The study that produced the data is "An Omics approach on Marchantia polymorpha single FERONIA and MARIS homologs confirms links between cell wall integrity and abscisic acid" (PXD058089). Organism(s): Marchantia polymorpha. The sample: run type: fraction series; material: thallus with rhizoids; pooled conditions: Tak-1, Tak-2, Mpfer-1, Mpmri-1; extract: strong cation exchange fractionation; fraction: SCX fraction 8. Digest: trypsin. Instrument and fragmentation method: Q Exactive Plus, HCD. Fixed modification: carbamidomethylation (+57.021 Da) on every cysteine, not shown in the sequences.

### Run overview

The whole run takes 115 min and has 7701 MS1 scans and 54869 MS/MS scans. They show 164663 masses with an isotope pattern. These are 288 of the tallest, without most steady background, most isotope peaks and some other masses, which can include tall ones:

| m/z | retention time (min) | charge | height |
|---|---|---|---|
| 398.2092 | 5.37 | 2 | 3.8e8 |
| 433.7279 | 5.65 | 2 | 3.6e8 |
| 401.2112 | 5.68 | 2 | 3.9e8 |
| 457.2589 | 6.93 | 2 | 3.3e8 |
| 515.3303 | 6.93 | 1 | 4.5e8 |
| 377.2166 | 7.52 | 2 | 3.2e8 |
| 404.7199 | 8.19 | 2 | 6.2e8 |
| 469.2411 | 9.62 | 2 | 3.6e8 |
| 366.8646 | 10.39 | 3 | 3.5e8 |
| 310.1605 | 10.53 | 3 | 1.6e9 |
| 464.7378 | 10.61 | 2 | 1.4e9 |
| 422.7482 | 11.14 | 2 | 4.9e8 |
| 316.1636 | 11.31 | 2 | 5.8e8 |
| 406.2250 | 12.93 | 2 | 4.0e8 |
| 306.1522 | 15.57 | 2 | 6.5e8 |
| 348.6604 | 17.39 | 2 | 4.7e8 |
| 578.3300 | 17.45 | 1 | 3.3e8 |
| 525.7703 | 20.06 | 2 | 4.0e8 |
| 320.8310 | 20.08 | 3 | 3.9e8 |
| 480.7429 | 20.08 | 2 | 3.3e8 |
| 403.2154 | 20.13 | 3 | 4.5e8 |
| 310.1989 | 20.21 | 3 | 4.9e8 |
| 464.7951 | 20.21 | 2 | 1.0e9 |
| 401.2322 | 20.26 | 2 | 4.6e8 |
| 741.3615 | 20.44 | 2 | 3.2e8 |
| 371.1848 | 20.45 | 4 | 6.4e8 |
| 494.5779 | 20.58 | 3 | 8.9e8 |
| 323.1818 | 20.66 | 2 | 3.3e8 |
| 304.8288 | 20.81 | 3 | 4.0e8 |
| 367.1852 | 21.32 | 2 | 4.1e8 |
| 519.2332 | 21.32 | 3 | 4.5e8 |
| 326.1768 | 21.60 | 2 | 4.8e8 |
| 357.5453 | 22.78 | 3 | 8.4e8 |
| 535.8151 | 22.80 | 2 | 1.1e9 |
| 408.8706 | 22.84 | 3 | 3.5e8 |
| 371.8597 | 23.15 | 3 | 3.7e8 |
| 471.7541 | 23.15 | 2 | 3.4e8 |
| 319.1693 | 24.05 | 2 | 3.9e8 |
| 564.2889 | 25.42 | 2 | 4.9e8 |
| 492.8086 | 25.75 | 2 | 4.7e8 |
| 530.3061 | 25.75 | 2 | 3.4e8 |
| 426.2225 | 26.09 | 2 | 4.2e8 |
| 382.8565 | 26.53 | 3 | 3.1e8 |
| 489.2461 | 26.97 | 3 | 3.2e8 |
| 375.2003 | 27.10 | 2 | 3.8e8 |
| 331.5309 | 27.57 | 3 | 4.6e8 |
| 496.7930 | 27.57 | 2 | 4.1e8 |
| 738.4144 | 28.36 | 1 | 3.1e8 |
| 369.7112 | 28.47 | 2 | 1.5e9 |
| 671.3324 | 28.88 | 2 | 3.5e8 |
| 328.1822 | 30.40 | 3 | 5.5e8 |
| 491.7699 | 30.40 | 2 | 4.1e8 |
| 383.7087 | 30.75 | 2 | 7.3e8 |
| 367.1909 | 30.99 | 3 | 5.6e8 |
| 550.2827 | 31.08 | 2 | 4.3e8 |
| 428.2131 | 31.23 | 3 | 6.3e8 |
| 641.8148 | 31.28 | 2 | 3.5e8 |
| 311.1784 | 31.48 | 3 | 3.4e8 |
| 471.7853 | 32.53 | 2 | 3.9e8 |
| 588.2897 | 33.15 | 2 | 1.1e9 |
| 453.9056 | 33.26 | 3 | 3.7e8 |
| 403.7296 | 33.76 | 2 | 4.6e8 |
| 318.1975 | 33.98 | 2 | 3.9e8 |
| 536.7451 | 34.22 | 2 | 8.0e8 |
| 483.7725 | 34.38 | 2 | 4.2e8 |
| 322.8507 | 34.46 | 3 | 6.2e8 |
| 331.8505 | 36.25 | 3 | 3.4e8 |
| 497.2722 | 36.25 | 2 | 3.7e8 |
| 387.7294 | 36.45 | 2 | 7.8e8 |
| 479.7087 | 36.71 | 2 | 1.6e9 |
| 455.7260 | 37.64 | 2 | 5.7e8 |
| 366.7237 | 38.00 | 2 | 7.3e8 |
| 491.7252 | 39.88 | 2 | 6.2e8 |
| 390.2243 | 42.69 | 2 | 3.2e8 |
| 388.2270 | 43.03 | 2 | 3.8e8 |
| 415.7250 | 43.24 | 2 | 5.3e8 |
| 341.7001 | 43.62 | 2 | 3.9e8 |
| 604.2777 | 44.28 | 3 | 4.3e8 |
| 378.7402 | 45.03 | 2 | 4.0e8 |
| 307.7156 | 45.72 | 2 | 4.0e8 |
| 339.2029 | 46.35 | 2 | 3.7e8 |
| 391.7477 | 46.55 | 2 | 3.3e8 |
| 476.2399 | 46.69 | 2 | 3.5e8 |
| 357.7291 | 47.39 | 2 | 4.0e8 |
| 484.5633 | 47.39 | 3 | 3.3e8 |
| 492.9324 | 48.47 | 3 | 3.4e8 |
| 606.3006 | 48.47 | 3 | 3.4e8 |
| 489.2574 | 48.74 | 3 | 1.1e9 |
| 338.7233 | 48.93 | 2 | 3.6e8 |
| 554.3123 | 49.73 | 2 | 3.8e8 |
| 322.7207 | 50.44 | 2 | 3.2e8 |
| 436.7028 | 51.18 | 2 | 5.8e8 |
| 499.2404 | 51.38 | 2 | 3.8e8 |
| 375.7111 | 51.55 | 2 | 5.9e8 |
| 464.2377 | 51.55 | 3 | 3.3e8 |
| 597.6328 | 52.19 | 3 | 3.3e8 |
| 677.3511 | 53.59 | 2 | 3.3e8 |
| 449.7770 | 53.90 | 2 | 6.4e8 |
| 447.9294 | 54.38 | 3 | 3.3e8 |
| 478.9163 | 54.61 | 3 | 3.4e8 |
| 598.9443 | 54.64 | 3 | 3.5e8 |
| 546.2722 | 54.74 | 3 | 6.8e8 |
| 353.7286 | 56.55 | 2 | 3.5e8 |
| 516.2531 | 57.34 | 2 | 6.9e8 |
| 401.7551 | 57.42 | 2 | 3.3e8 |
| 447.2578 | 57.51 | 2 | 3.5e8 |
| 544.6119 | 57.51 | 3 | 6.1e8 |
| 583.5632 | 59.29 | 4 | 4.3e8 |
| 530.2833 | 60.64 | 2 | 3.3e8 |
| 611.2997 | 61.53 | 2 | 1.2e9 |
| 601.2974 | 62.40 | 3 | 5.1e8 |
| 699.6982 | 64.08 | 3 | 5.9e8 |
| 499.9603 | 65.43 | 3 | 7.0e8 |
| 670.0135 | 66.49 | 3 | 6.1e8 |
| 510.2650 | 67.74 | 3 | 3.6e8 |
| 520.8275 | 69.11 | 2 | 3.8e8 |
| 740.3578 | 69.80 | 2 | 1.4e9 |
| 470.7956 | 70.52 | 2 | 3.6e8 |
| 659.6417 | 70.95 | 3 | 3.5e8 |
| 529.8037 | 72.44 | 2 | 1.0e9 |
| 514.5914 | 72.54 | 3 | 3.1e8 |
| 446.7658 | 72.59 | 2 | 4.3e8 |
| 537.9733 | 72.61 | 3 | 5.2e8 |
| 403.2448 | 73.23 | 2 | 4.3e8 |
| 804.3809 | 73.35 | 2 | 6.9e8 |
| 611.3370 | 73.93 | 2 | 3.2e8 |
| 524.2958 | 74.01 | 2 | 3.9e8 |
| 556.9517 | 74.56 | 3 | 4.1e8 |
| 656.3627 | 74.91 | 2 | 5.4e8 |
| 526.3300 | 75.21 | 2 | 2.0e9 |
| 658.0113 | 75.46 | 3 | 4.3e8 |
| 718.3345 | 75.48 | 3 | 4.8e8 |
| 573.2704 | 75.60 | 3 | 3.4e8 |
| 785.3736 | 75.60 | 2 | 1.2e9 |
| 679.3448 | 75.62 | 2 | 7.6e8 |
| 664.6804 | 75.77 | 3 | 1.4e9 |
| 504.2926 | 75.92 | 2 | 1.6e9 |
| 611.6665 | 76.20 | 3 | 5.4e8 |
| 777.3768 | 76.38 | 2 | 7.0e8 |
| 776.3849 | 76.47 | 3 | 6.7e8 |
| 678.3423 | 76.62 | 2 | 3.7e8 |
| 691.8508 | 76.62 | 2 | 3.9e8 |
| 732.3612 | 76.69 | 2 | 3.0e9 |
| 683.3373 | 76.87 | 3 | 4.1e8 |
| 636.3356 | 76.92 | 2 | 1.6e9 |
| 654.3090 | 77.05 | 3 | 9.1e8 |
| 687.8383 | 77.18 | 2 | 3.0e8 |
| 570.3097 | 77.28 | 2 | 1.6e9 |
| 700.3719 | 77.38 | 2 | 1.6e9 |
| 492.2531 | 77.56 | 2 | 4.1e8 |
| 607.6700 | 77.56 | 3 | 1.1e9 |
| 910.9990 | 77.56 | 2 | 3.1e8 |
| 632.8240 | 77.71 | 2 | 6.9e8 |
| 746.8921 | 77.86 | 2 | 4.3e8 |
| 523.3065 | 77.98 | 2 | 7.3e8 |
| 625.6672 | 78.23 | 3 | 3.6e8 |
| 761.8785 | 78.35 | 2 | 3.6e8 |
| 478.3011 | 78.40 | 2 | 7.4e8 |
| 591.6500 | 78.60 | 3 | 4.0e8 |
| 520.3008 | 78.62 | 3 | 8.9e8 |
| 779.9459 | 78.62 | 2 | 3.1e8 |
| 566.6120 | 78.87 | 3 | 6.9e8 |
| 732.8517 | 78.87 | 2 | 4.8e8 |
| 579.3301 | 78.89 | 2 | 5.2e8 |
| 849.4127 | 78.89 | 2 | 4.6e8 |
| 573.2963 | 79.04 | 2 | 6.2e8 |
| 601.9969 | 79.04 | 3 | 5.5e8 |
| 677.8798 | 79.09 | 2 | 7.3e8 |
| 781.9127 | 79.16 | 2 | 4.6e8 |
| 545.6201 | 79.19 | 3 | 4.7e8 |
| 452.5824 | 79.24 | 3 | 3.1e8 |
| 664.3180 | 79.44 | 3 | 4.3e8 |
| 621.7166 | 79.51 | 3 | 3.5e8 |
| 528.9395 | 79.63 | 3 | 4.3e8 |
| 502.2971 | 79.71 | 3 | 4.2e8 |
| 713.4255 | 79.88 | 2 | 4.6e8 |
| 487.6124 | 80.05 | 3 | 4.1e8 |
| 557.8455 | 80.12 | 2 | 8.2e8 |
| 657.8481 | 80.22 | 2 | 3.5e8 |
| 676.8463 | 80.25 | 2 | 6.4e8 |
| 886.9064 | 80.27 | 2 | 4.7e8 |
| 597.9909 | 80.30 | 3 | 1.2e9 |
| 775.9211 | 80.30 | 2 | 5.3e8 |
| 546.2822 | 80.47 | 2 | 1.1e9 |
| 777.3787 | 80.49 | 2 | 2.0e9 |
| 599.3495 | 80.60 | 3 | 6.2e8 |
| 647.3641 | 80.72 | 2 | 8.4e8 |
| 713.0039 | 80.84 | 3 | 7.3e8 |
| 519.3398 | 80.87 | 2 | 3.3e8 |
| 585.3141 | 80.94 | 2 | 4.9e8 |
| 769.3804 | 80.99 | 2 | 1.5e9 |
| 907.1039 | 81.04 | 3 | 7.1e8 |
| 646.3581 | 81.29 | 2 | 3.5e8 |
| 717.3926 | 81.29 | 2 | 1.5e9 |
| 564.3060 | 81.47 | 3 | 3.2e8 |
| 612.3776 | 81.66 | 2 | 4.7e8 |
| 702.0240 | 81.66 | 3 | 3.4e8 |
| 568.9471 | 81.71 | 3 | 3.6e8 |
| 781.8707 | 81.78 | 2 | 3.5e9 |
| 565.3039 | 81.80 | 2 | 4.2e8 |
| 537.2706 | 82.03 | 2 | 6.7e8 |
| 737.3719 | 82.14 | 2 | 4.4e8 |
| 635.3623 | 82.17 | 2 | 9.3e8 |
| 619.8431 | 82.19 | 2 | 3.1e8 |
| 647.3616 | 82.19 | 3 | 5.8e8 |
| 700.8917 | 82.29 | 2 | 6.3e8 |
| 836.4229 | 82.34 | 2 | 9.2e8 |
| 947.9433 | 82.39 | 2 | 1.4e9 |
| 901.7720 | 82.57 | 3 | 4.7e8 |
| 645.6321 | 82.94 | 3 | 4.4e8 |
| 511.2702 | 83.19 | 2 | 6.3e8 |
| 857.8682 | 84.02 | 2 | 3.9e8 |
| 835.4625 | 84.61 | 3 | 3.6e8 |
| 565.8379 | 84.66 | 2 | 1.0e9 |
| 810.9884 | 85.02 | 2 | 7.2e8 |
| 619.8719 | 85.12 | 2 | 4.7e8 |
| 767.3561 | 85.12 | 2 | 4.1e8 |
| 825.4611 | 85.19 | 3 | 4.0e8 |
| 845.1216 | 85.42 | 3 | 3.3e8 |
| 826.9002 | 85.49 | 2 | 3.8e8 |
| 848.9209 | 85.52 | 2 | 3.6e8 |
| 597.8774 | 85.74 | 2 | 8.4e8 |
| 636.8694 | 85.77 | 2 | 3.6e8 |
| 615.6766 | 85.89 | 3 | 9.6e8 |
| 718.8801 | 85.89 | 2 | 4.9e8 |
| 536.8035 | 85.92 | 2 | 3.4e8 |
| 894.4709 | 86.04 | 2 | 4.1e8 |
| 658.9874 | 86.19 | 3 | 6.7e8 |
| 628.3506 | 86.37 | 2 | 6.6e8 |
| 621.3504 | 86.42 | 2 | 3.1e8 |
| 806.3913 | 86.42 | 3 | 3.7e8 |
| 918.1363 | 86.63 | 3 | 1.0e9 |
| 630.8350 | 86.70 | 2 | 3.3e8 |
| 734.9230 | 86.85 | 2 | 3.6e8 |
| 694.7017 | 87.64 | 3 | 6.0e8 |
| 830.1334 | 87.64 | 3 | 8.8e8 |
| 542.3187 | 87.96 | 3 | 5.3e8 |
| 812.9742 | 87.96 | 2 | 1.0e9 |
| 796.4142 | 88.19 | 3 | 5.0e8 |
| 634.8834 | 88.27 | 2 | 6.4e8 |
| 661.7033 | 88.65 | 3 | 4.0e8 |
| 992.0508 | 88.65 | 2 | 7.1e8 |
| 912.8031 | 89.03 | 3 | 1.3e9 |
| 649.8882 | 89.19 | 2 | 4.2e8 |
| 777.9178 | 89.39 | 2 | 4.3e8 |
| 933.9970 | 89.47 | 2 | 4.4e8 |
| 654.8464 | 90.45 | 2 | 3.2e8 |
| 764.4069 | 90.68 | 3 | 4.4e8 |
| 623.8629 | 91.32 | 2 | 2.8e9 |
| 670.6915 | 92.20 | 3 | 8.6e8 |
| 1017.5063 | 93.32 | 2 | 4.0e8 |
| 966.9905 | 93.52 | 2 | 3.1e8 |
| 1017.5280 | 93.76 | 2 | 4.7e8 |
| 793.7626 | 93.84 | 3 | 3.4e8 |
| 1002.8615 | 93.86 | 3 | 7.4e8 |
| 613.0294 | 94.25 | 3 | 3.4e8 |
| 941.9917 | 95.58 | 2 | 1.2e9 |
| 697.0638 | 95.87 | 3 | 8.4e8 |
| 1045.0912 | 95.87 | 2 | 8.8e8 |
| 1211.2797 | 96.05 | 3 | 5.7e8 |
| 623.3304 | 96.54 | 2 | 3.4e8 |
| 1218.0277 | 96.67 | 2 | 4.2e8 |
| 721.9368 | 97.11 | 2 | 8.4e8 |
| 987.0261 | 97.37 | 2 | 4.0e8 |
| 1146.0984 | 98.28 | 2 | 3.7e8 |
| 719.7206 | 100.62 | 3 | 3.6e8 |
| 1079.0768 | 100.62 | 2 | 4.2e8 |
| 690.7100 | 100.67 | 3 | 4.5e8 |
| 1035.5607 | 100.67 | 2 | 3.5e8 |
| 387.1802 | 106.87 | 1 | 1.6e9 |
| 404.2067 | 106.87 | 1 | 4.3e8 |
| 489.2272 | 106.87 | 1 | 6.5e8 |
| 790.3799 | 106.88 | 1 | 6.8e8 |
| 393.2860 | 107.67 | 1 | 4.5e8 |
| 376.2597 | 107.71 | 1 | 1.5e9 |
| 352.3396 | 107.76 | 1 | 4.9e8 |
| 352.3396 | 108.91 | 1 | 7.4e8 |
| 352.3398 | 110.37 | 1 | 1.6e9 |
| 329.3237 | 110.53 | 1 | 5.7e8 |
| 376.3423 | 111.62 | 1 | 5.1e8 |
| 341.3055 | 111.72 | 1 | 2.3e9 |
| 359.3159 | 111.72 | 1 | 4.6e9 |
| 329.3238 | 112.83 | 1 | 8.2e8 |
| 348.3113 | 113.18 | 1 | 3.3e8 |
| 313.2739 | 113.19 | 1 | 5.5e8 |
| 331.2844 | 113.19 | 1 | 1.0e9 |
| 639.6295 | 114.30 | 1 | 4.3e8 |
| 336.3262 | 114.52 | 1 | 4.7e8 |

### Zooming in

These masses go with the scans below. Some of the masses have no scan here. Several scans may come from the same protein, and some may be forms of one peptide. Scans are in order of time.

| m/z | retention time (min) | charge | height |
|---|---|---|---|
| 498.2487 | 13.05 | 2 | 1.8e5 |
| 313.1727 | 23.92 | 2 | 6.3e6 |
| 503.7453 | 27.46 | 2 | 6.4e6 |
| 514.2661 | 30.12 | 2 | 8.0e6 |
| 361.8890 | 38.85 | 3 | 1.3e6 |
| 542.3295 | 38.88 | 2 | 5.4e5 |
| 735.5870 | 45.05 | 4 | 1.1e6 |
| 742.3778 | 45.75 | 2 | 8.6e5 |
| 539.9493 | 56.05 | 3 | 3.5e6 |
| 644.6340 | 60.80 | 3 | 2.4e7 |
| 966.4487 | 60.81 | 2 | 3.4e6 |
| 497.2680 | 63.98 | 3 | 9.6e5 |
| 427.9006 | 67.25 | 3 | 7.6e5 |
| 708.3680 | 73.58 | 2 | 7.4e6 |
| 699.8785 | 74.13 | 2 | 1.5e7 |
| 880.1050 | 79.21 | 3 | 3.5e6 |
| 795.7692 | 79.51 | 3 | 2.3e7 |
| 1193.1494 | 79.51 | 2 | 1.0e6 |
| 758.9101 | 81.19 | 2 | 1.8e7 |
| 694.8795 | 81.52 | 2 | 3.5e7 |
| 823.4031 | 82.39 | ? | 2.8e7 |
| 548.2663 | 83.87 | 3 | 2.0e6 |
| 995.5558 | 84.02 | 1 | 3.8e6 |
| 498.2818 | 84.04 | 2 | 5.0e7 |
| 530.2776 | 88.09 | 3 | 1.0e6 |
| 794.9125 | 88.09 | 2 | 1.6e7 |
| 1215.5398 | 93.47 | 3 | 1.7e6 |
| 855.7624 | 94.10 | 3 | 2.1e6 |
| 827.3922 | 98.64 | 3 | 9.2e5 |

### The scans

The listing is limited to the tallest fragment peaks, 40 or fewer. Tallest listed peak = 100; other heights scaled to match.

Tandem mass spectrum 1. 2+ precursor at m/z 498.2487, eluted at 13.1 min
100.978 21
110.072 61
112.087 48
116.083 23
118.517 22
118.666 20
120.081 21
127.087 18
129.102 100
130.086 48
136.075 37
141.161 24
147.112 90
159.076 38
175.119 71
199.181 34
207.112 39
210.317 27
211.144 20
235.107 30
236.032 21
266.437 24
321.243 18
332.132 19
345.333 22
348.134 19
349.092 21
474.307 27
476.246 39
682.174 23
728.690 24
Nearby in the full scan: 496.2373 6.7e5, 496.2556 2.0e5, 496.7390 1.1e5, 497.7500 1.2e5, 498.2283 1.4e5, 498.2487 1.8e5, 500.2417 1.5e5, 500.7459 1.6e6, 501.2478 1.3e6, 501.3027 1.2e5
Fragment assignments: none
Putative peptide: unknown

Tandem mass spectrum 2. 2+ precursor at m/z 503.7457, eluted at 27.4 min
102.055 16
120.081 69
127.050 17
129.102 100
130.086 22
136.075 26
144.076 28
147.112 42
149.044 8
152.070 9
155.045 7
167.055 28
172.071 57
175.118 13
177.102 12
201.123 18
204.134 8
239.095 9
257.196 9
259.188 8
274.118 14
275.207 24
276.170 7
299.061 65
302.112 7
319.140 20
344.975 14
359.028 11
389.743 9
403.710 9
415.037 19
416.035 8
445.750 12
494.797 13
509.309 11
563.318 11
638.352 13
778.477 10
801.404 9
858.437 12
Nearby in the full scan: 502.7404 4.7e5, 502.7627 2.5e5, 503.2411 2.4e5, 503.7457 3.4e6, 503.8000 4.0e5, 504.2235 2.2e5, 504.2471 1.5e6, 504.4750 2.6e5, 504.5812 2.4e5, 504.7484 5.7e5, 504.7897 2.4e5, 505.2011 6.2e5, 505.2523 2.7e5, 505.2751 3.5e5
Fragment assignments: none
Putative peptide: unidentified

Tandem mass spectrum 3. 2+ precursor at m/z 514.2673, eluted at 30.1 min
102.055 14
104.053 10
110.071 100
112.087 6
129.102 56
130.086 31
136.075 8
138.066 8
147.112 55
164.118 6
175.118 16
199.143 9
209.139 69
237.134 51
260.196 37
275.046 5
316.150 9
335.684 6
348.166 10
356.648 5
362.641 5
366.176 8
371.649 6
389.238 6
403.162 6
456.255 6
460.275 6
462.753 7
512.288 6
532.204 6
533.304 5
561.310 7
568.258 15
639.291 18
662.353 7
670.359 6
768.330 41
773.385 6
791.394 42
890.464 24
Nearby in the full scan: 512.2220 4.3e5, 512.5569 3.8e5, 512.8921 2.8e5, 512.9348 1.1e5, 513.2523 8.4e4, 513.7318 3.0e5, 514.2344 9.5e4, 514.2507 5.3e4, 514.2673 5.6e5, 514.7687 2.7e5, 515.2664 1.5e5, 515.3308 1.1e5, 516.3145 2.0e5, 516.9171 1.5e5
Fragment assignments: 102.06 [E immonium] | 104.05 [M immonium] | 110.07 [H immonium] | 129.10 [y1-H2O] | 130.09 [y1-NH3] | 147.11 [y1] | 209.14 [a2] | 237.13 [b2] | 260.20 [y2] | 348.17 [b3-H2O] | 366.18 [b3] | 389.24 [y3] | 403.16 [int. EMAA] | 460.28 [y4] | 568.26 [b5] | 639.29 [b6] | 662.35 [y6] | 768.33 [b7] | 773.39 [y7-H2O] | 791.39 [y7] | 890.46 [y8]
Putative peptide: HVEMAAEIK
Estimated probability: 99%
Also possible: nothing close

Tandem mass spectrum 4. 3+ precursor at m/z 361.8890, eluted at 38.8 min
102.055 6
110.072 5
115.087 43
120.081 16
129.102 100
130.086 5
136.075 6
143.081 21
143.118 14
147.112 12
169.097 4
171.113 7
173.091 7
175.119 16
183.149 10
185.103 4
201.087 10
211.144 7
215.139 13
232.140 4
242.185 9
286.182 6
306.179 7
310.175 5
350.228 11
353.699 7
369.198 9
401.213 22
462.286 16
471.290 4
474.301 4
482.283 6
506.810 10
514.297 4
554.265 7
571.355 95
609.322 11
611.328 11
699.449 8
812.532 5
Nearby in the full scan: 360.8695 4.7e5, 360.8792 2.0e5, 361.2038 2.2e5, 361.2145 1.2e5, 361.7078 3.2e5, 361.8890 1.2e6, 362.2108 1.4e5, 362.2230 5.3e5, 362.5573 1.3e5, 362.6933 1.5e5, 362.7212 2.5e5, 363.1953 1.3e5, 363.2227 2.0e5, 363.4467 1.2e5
Fragment assignments: 102.06 [E immonium] | 115.09 [a2] | 143.08 [b2] | 173.09 [int. AE-CO] | 175.12 [y1] | 201.09 [int. AE] | 242.19 [int. LK] | 286.18 [y5^2] | 350.23 [y6^2] | 462.29 [y8-H2O^2] | 471.29 [y8^2] | 474.30 [y4] | 506.81 [y9^2] | 571.36 [y5] | 699.45 [y6] | 812.53 [y7]
Putative peptide: AAELKPSLVR
Estimated probability: 99%
Also possible: nothing close

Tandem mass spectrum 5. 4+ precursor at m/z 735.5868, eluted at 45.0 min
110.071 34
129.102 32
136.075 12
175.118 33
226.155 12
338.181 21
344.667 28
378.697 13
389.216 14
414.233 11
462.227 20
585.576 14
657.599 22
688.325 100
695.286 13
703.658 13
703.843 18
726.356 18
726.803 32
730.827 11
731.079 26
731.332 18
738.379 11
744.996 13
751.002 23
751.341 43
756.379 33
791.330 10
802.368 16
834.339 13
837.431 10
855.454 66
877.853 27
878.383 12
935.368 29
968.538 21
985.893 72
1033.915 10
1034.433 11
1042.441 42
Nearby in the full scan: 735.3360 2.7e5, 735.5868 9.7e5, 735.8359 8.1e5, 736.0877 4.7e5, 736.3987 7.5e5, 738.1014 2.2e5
Fragment assignments: 110.07 [H immonium] | 175.12 [y1] | 226.16 [b2] | 344.67 [y6^2] | 378.70 [b7^2] | 414.23 [int. NSVI] | 462.23 [y4] | 585.58 [y15^3] | 657.60 [y17^3] | 688.33 [y6] | 695.29 [y18^3] | 726.80 [y12^2] | 730.83 [p-H2O^4] | 731.08 [p-NH3^4] | 731.33 [p-NH3^4 M+1] | 738.38 [b7-H2O] | 751.00 [b20^3] | 751.34 [b20^3 M+1] | 756.38 [b7] | 802.37 [y7] | 834.34 [y14^2] | 837.43 [b8-H2O] | 855.45 [b8] | 877.85 [y15^2] | 935.37 [y16^2] | 968.54 [b9] | 985.89 [y17^2] | 1033.92 [y18-NH3^2] | 1042.44 [y18^2]
Putative peptide: KPSLENSVITDSSQHCTDHNPETADR picked at isotope +1
Estimated probability: 90%
Also possible: nothing close

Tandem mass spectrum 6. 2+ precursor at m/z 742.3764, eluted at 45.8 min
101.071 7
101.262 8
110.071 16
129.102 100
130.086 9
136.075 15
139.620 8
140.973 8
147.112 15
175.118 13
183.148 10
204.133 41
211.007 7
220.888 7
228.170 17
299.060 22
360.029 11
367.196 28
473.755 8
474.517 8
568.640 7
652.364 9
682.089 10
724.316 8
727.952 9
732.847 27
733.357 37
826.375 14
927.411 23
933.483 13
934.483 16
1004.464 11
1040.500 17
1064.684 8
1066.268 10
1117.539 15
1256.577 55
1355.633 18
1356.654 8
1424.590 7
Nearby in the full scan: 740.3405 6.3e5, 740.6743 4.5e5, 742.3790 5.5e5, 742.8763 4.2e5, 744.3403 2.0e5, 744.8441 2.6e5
Fragment assignments: 129.10 [y1-H2O] | 130.09 [y1-NH3] | 136.08 [Y immonium] | 147.11 [y1] | 204.13 [y2] | 228.17 [b2] | 367.20 [y3] | 733.36 [p-H2O^2] | 826.38 [y7] | 927.41 [y8] | 1004.46 [b9] | 1040.50 [y9] | 1117.54 [b10] | 1256.58 [y11] | 1355.63 [y12]
Putative peptide: KVSELTGCEIYGK
Estimated probability: 99%
Also possible: nothing close

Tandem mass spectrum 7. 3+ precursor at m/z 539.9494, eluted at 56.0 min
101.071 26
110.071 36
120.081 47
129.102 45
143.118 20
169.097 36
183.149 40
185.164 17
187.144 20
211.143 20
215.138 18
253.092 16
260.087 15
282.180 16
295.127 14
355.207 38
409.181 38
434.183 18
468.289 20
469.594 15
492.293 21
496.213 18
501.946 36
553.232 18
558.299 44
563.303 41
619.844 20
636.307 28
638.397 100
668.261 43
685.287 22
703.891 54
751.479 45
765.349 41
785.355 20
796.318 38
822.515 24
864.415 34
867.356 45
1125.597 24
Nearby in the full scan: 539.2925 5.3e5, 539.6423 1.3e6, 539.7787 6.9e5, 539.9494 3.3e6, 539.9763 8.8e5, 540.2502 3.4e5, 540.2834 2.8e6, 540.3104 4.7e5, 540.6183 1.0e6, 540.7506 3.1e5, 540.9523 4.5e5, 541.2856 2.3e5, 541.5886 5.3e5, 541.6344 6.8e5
Fragment assignments: 101.07 [Q immonium] | 110.07 [H immonium] | 129.10 [y1-H2O] | 253.09 [b2] | 260.09 [int. SGD] | 355.21 [y3] | 409.18 [b4] | 434.18 [b9^2] | 468.29 [y4] | 496.21 [b5] | 553.23 [b6] | 638.40 [y6] | 668.26 [b7] | 751.48 [y7] | 796.32 [b8] | 822.52 [y8] | 867.36 [b9]
Putative peptide: HDGVSGDQALGLIHAK
Estimated probability: 99%
Also possible: nothing close

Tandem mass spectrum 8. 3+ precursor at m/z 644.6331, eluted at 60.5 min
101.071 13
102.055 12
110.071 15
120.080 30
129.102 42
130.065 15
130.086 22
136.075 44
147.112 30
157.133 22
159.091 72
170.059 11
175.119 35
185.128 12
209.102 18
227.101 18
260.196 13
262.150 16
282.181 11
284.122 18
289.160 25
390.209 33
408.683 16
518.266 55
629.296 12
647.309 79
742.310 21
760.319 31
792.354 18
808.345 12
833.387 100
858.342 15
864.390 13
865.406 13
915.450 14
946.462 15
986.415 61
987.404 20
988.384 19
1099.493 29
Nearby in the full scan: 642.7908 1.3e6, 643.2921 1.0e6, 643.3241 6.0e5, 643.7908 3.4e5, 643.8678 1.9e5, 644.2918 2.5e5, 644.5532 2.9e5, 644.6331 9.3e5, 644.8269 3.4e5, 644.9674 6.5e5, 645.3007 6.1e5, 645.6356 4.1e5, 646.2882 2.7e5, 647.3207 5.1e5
Fragment assignments: 101.07 [Q immonium] | 102.06 [E immonium] | 110.07 [H immonium] | 136.08 [Y immonium] | 159.09 [W immonium] | 175.12 [y1] | 209.10 [b2] | 227.10 [int. PE] | 284.12 [int. GPE] | 289.16 [y3] | 390.21 [y4] | 408.68 [y7-NH3^2] | 518.27 [y5] | 629.30 [y6-H2O] | 647.31 [y6] | 742.31 [b7-H2O] | 760.32 [b7] | 833.39 [y7] | 946.46 [y8] | 986.42 [b9] | 1099.49 [b10]
Putative peptide: AHYETTGPEIWEQTGGR
Estimated probability: 99%
Also possible: nothing close

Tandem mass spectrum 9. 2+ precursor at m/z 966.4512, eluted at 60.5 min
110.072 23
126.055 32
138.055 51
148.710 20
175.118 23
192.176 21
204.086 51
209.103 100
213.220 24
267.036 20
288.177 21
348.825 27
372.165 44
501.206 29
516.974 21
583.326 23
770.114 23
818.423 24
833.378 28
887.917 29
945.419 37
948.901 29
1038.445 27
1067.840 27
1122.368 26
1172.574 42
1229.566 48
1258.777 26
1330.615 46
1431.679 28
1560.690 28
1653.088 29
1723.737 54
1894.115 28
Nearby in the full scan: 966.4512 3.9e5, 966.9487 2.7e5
Same neutral mass as scan 8, at another charge and at about the same time. Shared peaks include that scan's b2, y1 and y7.
Fragment assignments: 110.07 [H immonium] | 175.12 [y1] | 209.10 [b2] | 372.17 [b3] | 501.21 [b4] | 833.38 [y7] | 1172.57 [y10] | 1330.62 [y12] | 1431.68 [y13]
Putative peptide: AHYETTGPEIWEQTGGR
Estimated probability: 90%
Also possible: nothing close

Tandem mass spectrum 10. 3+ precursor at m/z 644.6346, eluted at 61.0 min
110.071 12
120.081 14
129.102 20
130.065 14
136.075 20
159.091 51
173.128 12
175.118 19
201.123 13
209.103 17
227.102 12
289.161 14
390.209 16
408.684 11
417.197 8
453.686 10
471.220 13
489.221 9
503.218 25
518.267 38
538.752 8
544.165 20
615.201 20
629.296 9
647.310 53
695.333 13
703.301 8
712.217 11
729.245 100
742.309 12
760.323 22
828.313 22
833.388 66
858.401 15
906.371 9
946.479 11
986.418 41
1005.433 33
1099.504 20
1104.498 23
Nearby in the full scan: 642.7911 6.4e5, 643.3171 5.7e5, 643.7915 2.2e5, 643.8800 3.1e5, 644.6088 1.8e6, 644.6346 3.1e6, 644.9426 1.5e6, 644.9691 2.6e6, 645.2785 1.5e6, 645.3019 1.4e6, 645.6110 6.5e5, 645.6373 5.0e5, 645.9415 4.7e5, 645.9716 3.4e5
The same precursor as scan 8. The peaks in common include that scan's b10, y1, y3, y4, y5, y6, y7 and y8.
Fragment assignments: 110.07 [H immonium] | 136.08 [Y immonium] | 159.09 [W immonium] | 175.12 [y1] | 209.10 [b2] | 227.10 [int. PE] | 289.16 [y3] | 390.21 [y4] | 408.68 [y7-NH3^2] | 417.20 [y7^2] | 518.27 [y5] | 629.30 [y6-H2O] | 647.31 [y6] | 703.30 [b6] | 742.31 [b7-H2O] | 760.32 [b7] | 833.39 [y7] | 946.48 [y8] | 986.42 [b9] | 1099.50 [b10]
Putative peptide: AHYETTGPEIWEQTGGR
Estimated probability: 99%
Also possible: nothing close

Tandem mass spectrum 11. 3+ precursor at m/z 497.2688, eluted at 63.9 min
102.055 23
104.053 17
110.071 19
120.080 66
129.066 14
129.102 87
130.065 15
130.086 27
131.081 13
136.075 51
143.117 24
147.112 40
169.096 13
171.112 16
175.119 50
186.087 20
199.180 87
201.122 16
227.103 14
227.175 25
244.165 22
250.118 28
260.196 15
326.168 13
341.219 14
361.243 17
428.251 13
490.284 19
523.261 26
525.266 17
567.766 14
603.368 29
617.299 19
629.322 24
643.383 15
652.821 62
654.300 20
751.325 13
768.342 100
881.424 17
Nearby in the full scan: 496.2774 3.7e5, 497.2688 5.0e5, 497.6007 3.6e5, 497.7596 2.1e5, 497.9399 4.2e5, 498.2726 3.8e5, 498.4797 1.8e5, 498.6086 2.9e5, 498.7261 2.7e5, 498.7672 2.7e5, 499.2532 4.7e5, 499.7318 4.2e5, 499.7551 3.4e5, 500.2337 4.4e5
Fragment assignments: none
Putative peptide: no confident match

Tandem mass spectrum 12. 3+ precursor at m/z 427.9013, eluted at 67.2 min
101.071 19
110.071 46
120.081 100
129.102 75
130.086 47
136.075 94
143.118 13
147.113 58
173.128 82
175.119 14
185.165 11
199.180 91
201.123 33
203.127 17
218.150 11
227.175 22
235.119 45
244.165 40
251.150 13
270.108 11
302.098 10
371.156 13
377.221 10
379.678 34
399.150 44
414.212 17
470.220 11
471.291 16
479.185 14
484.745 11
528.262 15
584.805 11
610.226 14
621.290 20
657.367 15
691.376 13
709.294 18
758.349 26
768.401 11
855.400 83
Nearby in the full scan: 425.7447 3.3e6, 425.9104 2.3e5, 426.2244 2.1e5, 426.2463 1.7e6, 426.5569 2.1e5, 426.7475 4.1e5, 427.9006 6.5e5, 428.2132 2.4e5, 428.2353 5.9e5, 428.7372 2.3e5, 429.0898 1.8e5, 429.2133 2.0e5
Fragment assignments: 110.07 [H immonium] | 129.10 [y1-H2O] | 130.09 [y1-NH3] | 147.11 [y1] | 199.18 [a2] | 227.18 [b2] | 377.22 [y3] | 379.68 [y6^2] | 479.19 [int. PHED] | 484.75 [y8^2] | 528.26 [y9^2] | 584.81 [y10^2] | 610.23 [int. PHEDM] | 621.29 [y5] | 709.29 [int. PHEDMV] | 758.35 [y6] | 855.40 [y7]
Putative peptide: LLSLPHEDMVK
Estimated probability: 99%
Also possible: nothing close

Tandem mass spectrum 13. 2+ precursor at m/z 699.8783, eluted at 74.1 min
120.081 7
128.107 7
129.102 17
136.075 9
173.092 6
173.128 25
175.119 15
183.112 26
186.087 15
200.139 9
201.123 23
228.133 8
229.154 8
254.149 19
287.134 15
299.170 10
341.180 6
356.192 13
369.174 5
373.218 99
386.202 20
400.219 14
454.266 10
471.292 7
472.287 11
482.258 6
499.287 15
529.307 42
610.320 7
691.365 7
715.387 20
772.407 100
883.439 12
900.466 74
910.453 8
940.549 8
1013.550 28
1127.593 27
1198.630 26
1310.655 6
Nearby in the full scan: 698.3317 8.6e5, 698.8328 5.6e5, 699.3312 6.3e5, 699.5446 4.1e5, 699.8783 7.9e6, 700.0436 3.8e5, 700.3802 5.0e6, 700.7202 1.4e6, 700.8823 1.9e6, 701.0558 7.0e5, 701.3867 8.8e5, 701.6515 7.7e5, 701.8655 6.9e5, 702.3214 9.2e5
Fragment assignments: 173.09 [int. TA] | 173.13 [a2] | 175.12 [y1] | 183.11 [b2-H2O] | 186.09 [int. AN] | 200.14 [int. NL-CO] | 201.12 [b2] | 228.13 [int. NL] | 254.15 [b3-H2O] | 287.13 [int. TAN] | 299.17 [int. ANL] | 356.19 [y3-NH3] | 369.17 [b4-NH3] | 373.22 [y3] | 386.20 [b4] | 400.22 [int. TANL] | 471.29 [a5] | 472.29 [y4] | 482.26 [b5-NH3] | 499.29 [b5] | 529.31 [y5] | 610.32 [b6-NH3] | 691.37 [p-NH3^2] | 715.39 [y6] | 772.41 [y7] | 883.44 [y8-NH3] | 900.47 [y8] | 1013.55 [y9] | 1127.59 [y10] | 1198.63 [y11]
Putative peptide: VTANLQGWGVPTR
Estimated probability: 99%
Also possible: nothing close

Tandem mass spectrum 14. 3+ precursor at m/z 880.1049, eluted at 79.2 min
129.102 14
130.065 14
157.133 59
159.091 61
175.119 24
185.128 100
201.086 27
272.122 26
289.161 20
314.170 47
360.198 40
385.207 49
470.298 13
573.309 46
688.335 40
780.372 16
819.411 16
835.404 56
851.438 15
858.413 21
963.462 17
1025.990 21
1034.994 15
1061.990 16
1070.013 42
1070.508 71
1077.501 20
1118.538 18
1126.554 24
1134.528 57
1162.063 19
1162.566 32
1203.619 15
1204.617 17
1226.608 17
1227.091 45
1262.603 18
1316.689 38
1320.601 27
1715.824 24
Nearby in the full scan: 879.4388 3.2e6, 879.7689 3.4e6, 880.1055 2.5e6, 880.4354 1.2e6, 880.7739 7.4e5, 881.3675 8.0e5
Fragment assignments: 157.13 [a2] | 159.09 [W immonium] | 175.12 [y1] | 185.13 [b2] | 201.09 [int. AE] | 272.12 [int. AEA] | 289.16 [y2] | 314.17 [b3] | 360.20 [y3] | 385.21 [b4] | 573.31 [y5] | 688.34 [y6] | 835.40 [y7] | 858.41 [y16^2] | 963.46 [y8] | 1070.01 [y20^2] | 1070.51 [y20^2 M+1] | 1077.50 [y9] | 1126.55 [y21^2] | 1134.53 [y10] | 1162.06 [y22^2] | 1162.57 [y22^2 M+1] | 1203.62 [b13] | 1204.62 [b13 M+1] | 1316.69 [b14] | 1320.60 [y11] | 1715.82 [y16]
Putative peptide: LAEALAQSHPGGAIWGNQFDNVANR picked at isotope +2
Estimated probability: 99%
Also possible: nothing close

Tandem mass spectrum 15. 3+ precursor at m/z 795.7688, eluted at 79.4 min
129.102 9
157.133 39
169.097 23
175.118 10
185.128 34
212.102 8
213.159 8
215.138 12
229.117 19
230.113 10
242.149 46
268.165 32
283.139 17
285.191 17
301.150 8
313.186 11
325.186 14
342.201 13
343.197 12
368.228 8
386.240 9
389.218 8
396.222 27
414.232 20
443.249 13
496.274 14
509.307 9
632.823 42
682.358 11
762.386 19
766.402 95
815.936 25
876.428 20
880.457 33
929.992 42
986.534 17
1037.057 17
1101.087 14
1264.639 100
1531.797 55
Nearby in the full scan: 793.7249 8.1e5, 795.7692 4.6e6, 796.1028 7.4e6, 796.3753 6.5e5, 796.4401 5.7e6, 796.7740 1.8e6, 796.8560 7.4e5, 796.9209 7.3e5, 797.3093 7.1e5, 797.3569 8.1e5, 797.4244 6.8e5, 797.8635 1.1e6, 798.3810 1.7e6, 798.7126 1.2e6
Fragment assignments: 157.13 [a2] | 169.10 [int. PA] | 175.12 [y1] | 185.13 [b2] | 212.10 [int. NP] | 213.16 [int. LV] | 215.14 [int. TL] | 229.12 [int. VE] | 230.11 [int. GAT] | 242.15 [b3] | 268.17 [int. VPA] | 285.19 [a4] | 301.15 [int. AGAT] | 313.19 [b4] | 342.20 [int. LVE] | 343.20 [int. GATL] | 386.24 [a5] | 389.22 [int. PYK] | 396.22 [b5-H2O] | 414.23 [b5] | 443.25 [int. TLVE] | 509.31 [b6-H2O] | 632.82 [y10^2] | 682.36 [y11^2] | 762.39 [y6] | 766.40 [y13^2] | 815.94 [y14^2] | 876.43 [y7] | 880.46 [y15^2] | 929.99 [y16^2] | 986.53 [y17^2] | 1037.06 [y18^2] | 1101.09 [y20^2] | 1264.64 [y10] | 1531.80 [y13]
Putative peptide: IAGATLVEVPAVPYKNPNNYVR
Estimated probability: 99%
Also possible: nothing close

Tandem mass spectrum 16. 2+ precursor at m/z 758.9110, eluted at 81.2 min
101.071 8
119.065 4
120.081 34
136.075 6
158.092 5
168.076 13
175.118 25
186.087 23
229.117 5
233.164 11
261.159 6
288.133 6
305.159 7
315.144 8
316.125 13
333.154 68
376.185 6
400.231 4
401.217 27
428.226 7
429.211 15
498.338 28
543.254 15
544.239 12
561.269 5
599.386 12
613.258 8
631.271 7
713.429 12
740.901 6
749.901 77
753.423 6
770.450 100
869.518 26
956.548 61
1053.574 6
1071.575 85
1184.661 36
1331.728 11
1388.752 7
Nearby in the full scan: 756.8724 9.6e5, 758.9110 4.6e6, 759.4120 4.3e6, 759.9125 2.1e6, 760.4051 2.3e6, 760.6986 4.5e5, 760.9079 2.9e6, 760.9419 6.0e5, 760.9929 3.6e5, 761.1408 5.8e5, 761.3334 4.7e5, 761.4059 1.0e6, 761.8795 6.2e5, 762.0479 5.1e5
Fragment assignments: 101.07 [a1] | 120.08 [F immonium] | 158.09 [a2] | 168.08 [b2-H2O] | 175.12 [y1] | 186.09 [b2] | 229.12 [int. ID] | 233.16 [int. FI-CO] | 261.16 [int. FI] | 305.16 [a3] | 315.14 [b3-H2O] | 316.13 [b3-NH3] | 333.15 [b3] | 376.19 [int. FID] | 428.23 [b4-H2O] | 429.21 [b4-NH3] | 498.34 [y4] | 543.25 [b5-H2O] | 544.24 [b5-NH3] | 561.27 [b5] | 599.39 [y5] | 631.27 [b6-NH3] | 713.43 [y6] | 749.90 [p-H2O^2] | 753.42 [y7-NH3] | 770.45 [y7] | 869.52 [y8] | 956.55 [y9] | 1053.57 [y10-H2O] | 1071.58 [y10] | 1184.66 [y11] | 1331.73 [y12] | 1388.75 [y13]
Putative peptide: QGFIDSVGNTPLIR
Estimated probability: 99%
Also possible: nothing close

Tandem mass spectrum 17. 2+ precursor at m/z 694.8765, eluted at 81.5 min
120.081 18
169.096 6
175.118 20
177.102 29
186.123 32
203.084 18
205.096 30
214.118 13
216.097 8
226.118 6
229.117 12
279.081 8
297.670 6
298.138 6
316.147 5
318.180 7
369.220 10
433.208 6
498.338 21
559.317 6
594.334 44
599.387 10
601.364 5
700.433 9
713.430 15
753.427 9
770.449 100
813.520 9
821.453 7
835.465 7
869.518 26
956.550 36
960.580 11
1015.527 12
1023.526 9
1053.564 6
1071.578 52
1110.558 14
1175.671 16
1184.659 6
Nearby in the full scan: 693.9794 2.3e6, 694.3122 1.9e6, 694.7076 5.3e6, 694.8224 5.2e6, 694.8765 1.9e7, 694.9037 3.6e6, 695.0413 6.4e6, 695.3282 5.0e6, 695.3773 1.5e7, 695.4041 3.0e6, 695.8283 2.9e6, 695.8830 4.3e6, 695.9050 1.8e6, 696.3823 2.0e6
Against scan 16, the neutral mass is about 128.07 Da lighter. Recurring here: that scan's y4, y5, y6, y7, y8, y9, y10 and y11. Shifted by that mass: scan 16's b5 to 433.21 (b4 here).
Fragment assignments: 120.08 [F immonium] | 175.12 [y1] | 177.10 [a2] | 205.10 [b2] | 216.10 [int. NT] | 229.12 [int. ID] | 298.14 [int. IDS-H2O] | 316.15 [int. IDS] | 318.18 [b3] | 433.21 [b4] | 498.34 [y4] | 599.39 [y5] | 713.43 [y6] | 753.43 [y7-NH3] | 770.45 [y7] | 869.52 [y8] | 956.55 [y9] | 1053.56 [y10-H2O] | 1071.58 [y10] | 1184.66 [y11]
Putative peptide: GFIDSVGNTPLIR
Estimated probability: 90%
Also possible: nothing close

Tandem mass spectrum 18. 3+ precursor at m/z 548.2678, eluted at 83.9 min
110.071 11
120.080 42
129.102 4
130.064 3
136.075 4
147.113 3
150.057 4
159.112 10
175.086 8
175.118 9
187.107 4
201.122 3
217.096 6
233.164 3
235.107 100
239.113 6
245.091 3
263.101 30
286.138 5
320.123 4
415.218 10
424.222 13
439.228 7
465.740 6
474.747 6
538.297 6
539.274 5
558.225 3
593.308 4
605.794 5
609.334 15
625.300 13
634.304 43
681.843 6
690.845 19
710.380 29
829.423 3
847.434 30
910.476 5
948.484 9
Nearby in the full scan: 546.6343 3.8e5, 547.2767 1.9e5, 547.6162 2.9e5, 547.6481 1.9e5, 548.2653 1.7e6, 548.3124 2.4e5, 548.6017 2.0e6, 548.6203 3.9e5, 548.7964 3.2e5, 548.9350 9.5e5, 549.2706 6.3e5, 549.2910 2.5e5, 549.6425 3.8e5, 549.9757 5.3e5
Fragment assignments: 110.07 [H immonium] | 120.08 [F immonium] | 136.08 [Y immonium] | 175.12 [y1] | 201.12 [int. VT] | 235.11 [a2] | 239.11 [int. TH] | 245.09 [b2-H2O] | 263.10 [b2] | 286.14 [int. IGD] | 320.12 [int. GDF] | 415.22 [y7-H2O^2] | 424.22 [y7^2] | 439.23 [y3] | 465.74 [y8-H2O^2] | 474.75 [y8^2] | 538.30 [y4] | 539.27 [y9-H2O^2] | 605.79 [y10^2] | 609.33 [y5] | 625.30 [y11-H2O^2] | 634.30 [y11^2] | 681.84 [y12-H2O^2] | 690.85 [y12^2] | 710.38 [y6] | 829.42 [y7-H2O] | 847.43 [y7] | 948.48 [y8]
Putative peptide: DFIGDFTHTAVTYR
Estimated probability: 99%
Also possible: nothing close

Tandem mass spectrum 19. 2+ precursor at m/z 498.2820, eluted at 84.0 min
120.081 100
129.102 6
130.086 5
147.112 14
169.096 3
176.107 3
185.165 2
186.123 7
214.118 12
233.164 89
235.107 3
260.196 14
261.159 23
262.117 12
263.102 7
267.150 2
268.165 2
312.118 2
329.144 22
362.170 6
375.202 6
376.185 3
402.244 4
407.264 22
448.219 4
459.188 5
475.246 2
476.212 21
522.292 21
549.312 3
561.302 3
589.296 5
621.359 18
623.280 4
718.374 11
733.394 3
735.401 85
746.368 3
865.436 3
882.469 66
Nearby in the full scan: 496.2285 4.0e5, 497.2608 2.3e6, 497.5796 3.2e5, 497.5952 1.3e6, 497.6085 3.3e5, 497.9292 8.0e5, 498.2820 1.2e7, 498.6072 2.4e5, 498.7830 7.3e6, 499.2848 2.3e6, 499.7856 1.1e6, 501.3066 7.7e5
Fragment assignments: 120.08 [F immonium] | 129.10 [y1-H2O] | 130.09 [y1-NH3] | 147.11 [y1] | 186.12 [int. NV-CO] | 214.12 [int. NV] | 233.16 [a2] | 235.11 [int. DF-CO] | 260.20 [y2] | 261.16 [b2] | 262.12 [int. FN] | 263.10 [int. DF] | 329.14 [int. NVD] | 362.17 [int. VDF] | 375.20 [b3] | 376.19 [int. DFL] | 407.26 [y3] | 476.21 [int. FNVD] | 522.29 [y4] | 561.30 [a5] | 589.30 [b5] | 621.36 [y5] | 718.37 [y6-NH3] | 735.40 [y6] | 865.44 [y7-NH3] | 882.47 [y7]
Putative peptide: IFNVDFLK
Estimated probability: 99%
Also possible: nothing close

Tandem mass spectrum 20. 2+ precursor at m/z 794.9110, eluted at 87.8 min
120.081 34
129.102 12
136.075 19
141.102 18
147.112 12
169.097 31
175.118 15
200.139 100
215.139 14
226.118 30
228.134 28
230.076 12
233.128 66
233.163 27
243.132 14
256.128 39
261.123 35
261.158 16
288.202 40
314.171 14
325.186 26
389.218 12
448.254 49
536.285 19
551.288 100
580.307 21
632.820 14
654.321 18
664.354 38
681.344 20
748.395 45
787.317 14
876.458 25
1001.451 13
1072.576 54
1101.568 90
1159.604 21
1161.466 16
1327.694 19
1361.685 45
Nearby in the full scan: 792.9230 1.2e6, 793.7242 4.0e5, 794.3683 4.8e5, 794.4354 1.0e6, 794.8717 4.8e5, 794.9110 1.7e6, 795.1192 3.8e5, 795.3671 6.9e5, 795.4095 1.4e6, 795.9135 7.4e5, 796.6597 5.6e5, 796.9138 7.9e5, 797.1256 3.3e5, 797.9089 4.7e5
Fragment assignments: 120.08 [F immonium] | 129.10 [y1-H2O] | 136.08 [Y immonium] | 147.11 [y1] | 200.14 [a2] | 215.14 [int. LE-CO] | 226.12 [int. PQ] | 228.13 [b2] | 233.13 [int. PY-CO] | 243.13 [int. LE] | 261.12 [int. PY] | 325.19 [b3] | 448.25 [y4] | 551.29 [y9^2] | 632.82 [y10^2] | 654.32 [int. PQWLE] | 681.34 [y11^2] | 876.46 [y7] | 1101.57 [y9] | 1361.69 [y11]
Putative peptide: NLPYPQWLEPGFK
Estimated probability: 99%
Also possible: nothing close

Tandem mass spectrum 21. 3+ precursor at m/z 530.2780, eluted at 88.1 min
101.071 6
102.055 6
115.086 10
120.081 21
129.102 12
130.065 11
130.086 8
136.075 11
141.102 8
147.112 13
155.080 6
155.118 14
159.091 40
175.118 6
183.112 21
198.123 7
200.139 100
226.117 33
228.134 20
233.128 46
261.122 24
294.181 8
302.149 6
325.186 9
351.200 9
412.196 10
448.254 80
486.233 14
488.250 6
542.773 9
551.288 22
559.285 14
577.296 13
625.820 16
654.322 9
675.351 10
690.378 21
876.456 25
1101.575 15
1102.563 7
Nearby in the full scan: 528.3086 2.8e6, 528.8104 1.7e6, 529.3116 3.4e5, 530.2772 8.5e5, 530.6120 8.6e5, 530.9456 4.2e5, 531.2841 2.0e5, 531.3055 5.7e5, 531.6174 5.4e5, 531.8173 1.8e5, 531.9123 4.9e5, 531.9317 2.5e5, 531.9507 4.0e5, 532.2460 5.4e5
The same neutral mass as scan 20, in a different charge state and at about the same time. Shared peaks include that scan's b2, b3, y1, y4, y7, y9 and y9^2.
Fragment assignments: 101.07 [Q immonium] | 102.06 [E immonium] | 120.08 [F immonium] | 129.10 [y1-H2O] | 130.09 [y1-NH3] | 136.08 [Y immonium] | 147.11 [y1] | 155.08 [int. PG] | 159.09 [W immonium] | 198.12 [int. PQ-CO] | 200.14 [a2] | 226.12 [int. PQ] | 228.13 [b2] | 233.13 [int. PY-CO] | 261.12 [int. PY] | 294.18 [y2] | 302.15 [int. PGF] | 325.19 [b3] | 351.20 [y3] | 412.20 [int. PQW] | 448.25 [y4] | 486.23 [int. PYPQ] | 488.25 [b4] | 542.77 [y9-NH3^2] | 551.29 [y9^2] | 559.29 [y5-H2O] | 577.30 [y5] | 654.32 [int. PQWLE] | 690.38 [y6] | 876.46 [y7] | 1101.58 [y9]
Putative peptide: NLPYPQWLEPGFK
Estimated probability: 99%
Also possible: nothing close

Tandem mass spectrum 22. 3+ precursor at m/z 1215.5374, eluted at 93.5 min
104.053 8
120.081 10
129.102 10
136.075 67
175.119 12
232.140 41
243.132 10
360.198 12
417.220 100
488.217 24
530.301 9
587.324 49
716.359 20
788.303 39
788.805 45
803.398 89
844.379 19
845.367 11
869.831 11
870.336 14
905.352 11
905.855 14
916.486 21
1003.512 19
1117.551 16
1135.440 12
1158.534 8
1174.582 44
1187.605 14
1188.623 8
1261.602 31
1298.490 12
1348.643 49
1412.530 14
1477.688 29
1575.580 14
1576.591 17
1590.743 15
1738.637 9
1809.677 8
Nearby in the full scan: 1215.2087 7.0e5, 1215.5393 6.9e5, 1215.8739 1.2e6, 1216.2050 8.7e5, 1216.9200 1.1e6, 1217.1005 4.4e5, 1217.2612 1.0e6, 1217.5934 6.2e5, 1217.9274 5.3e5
Fragment assignments: 104.05 [M immonium] | 136.08 [Y immonium] | 175.12 [y1] | 232.14 [y2] | 243.13 [int. LE] | 360.20 [y3] | 417.22 [y4] | 488.22 [b5] | 530.30 [y5] | 587.32 [y6] | 716.36 [y7] | 803.40 [y8] | 844.38 [b9] | 916.49 [y9] | 1003.51 [y10] | 1117.55 [y11] | 1135.44 [b11] | 1174.58 [y12] | 1261.60 [y13] | 1298.49 [b12] | 1348.64 [y14] | 1412.53 [b13] | 1477.69 [y15] | 1575.58 [b14] | 1576.59 [b14 M+1] | 1590.74 [y16] | 1809.68 [b16]
Putative peptide: IGMADPMGACMYNYYASGVLESSGNSISEGIGQGR picked at isotope +2
Estimated probability: 90%
Also possible: IGMADPMGACMYN(deam)YYASGVLESSGNSISEGIGQGR picked at isotope +1 (confidence 5%)

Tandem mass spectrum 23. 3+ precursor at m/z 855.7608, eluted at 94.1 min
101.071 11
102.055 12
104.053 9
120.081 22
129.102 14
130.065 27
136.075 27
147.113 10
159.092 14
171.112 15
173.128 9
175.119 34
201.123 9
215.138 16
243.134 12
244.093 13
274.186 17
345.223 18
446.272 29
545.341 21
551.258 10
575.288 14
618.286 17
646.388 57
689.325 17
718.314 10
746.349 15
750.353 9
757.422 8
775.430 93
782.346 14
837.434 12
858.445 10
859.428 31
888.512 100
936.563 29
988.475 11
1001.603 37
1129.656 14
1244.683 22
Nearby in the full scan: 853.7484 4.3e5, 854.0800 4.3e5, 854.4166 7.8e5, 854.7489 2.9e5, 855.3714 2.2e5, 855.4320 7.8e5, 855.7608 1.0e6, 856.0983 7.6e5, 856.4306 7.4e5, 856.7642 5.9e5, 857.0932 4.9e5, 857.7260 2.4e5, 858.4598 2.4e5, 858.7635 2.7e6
Fragment assignments: 101.07 [Q immonium] | 102.06 [E immonium] | 104.05 [M immonium] | 171.11 [int. VA] | 173.13 [int. TV-CO] | 175.12 [y1] | 201.12 [int. TV] | 215.14 [int. IE-CO] | 243.13 [int. IE] | 244.09 [int. EN] | 274.19 [y2] | 345.22 [y3] | 446.27 [y4] | 545.34 [y5] | 618.29 [b5] | 646.39 [y6] | 689.33 [b6] | 718.31 [b13^2] | 746.35 [b7] | 757.42 [y7-H2O] | 775.43 [y7] | 782.35 [b14^2] | 859.43 [b8] | 888.51 [y8] | 988.48 [b9] | 1001.60 [y9] | 1129.66 [y10] | 1244.68 [y11]
Putative peptide: M(ox)KENVAGIESNMDQLLETVTAVR picked at isotope +1
Estimated probability: 99%
Also possible: nothing close

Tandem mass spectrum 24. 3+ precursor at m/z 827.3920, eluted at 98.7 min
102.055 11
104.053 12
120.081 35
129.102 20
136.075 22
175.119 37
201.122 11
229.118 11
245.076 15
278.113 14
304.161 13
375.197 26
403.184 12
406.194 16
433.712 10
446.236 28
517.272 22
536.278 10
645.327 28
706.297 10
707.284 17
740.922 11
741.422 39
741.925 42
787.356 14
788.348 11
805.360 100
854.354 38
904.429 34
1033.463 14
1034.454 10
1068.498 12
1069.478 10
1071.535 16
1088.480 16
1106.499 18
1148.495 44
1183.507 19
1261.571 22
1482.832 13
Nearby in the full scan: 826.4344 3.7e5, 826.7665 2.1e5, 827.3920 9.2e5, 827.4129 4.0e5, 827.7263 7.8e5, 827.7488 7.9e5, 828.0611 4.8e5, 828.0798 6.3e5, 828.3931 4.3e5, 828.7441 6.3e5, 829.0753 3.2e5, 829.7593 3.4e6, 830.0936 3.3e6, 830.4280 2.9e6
Fragment assignments: 102.06 [E immonium] | 120.08 [F immonium] | 175.12 [y1] | 201.12 [int. TV] | 229.12 [int. LD] | 245.08 [int. DE] | 304.16 [y2] | 375.20 [y3] | 403.18 [y7^2] | 446.24 [y4] | 517.27 [y5] | 645.33 [y6] | 706.30 [b6] | 787.36 [b7-H2O] | 788.35 [b7-NH3] | 805.36 [b7] | 904.43 [b8] | 1033.46 [y9] | 1088.48 [b10-H2O] | 1106.50 [b10] | 1148.50 [y10] | 1261.57 [y11]
Putative peptide: VFDNETVVDSLLDEVCQAAAER
Estimated probability: 99%
Also possible: nothing close

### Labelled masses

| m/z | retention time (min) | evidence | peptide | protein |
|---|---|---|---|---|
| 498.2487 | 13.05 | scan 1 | unassigned | - |
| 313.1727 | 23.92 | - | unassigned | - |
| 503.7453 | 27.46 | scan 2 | unassigned | - |
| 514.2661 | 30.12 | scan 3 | HVEMAAEIK | Vacuolar protein sorting-associated protein 51 homolog (A0A176WQH3) |
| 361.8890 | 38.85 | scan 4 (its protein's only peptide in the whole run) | AAELKPSLVR | DUF7755 domain-containing protein (A0A176VX93) (rests on one peptide) |
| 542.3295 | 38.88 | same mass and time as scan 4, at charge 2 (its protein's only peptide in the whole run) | AAELKPSLVR | DUF7755 domain-containing protein (A0A176VX93) (rests on one peptide) |
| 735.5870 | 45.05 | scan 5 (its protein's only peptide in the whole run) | KPSLENSVITDSSQHCTDHNPETADR picked at isotope +1 | DUF1308 domain-containing protein (A0A176W0R2) (rests on one peptide) |
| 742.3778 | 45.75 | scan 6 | KVSELTGCEIYGK | Cysteine synthase 1 (A0A176VQG0) |
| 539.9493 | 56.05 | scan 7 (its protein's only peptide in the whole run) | HDGVSGDQALGLIHAK | Uncharacterized protein (A0AAF6BPS2) (rests on one peptide) |
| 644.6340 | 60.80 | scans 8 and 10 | AHYETTGPEIWEQTGGR | Cysteine synthase 1 (A0A176VQG0) |
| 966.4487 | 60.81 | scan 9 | AHYETTGPEIWEQTGGR | Cysteine synthase 1 (A0A176VQG0) |
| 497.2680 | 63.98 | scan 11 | unassigned | - |
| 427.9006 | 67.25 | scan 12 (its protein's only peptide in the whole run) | LLSLPHEDMVK | DUF1308 domain-containing protein (A0A176W0R2) (rests on one peptide) |
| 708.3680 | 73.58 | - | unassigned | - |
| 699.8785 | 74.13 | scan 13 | VTANLQGWGVPTR | a variant or close relative of Cysteine synthase 1 (A0A176VQG0) |
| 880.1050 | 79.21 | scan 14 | LAEALAQSHPGGAIWGNQFDNVANR picked at isotope +2 | Cysteine synthase 1 (A0A176VQG0) |
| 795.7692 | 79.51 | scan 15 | IAGATLVEVPAVPYKNPNNYVR | Cysteine synthase 1 (A0A176VQG0) |
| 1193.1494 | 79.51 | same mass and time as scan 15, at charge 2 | IAGATLVEVPAVPYKNPNNYVR | Cysteine synthase 1 (A0A176VQG0) |
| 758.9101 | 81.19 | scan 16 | QGFIDSVGNTPLIR | a variant or close relative of Cysteine synthase 1 (A0A176VQG0) |
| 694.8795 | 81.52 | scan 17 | GFIDSVGNTPLIR | Cysteine synthase 1 (A0A176VQG0) |
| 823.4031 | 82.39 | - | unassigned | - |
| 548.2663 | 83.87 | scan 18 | DFIGDFTHTAVTYR | Vacuolar protein sorting-associated protein 51 homolog (A0A176WQH3) |
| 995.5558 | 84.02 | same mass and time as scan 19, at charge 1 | IFNVDFLK | Cysteine synthase 1 (A0A176VQG0) |
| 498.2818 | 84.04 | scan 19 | IFNVDFLK | Cysteine synthase 1 (A0A176VQG0) |
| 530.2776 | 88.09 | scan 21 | NLPYPQWLEPGFK | Cysteine synthase 1 (A0A176VQG0) |
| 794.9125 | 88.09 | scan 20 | NLPYPQWLEPGFK | Cysteine synthase 1 (A0A176VQG0) |
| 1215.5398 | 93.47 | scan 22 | IGMADPMGACMYNYYASGVLESSGNSISEGIGQGR picked at isotope +2 | Cysteine synthase 1 (A0A176VQG0) |
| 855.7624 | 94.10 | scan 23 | M(ox)KENVAGIESNMDQLLETVTAVR picked at isotope +1 | Vacuolar protein sorting-associated protein 51 homolog (A0A176WQH3) |
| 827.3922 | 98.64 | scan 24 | VFDNETVVDSLLDEVCQAAAER | Vacuolar protein sorting-associated protein 51 homolog (A0A176WQH3) |

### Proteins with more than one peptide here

- Scans 3, 18, 23 and 24: 4 peptides of Vacuolar protein sorting-associated protein 51 homolog (AXG93_1247s1180, A0A176WQH3). These scans cover residues 69-77, 104-126, 310-323 and 768-789 of its 813 residues.
- Scans 5 and 12: 2 peptides of DUF1308 domain-containing protein (AXG93_641s1090, A0A176W0R2). These scans cover residues 279-304 and 390-400 of its 536 residues.
- Scans 6, 8, 9, 10, 13, 14, 15, 16, 17, 19, 20, 21 and 22: 10 peptides of Cysteine synthase 1 (AXG93_531s1150, A0A176VQG0) or of its close relatives.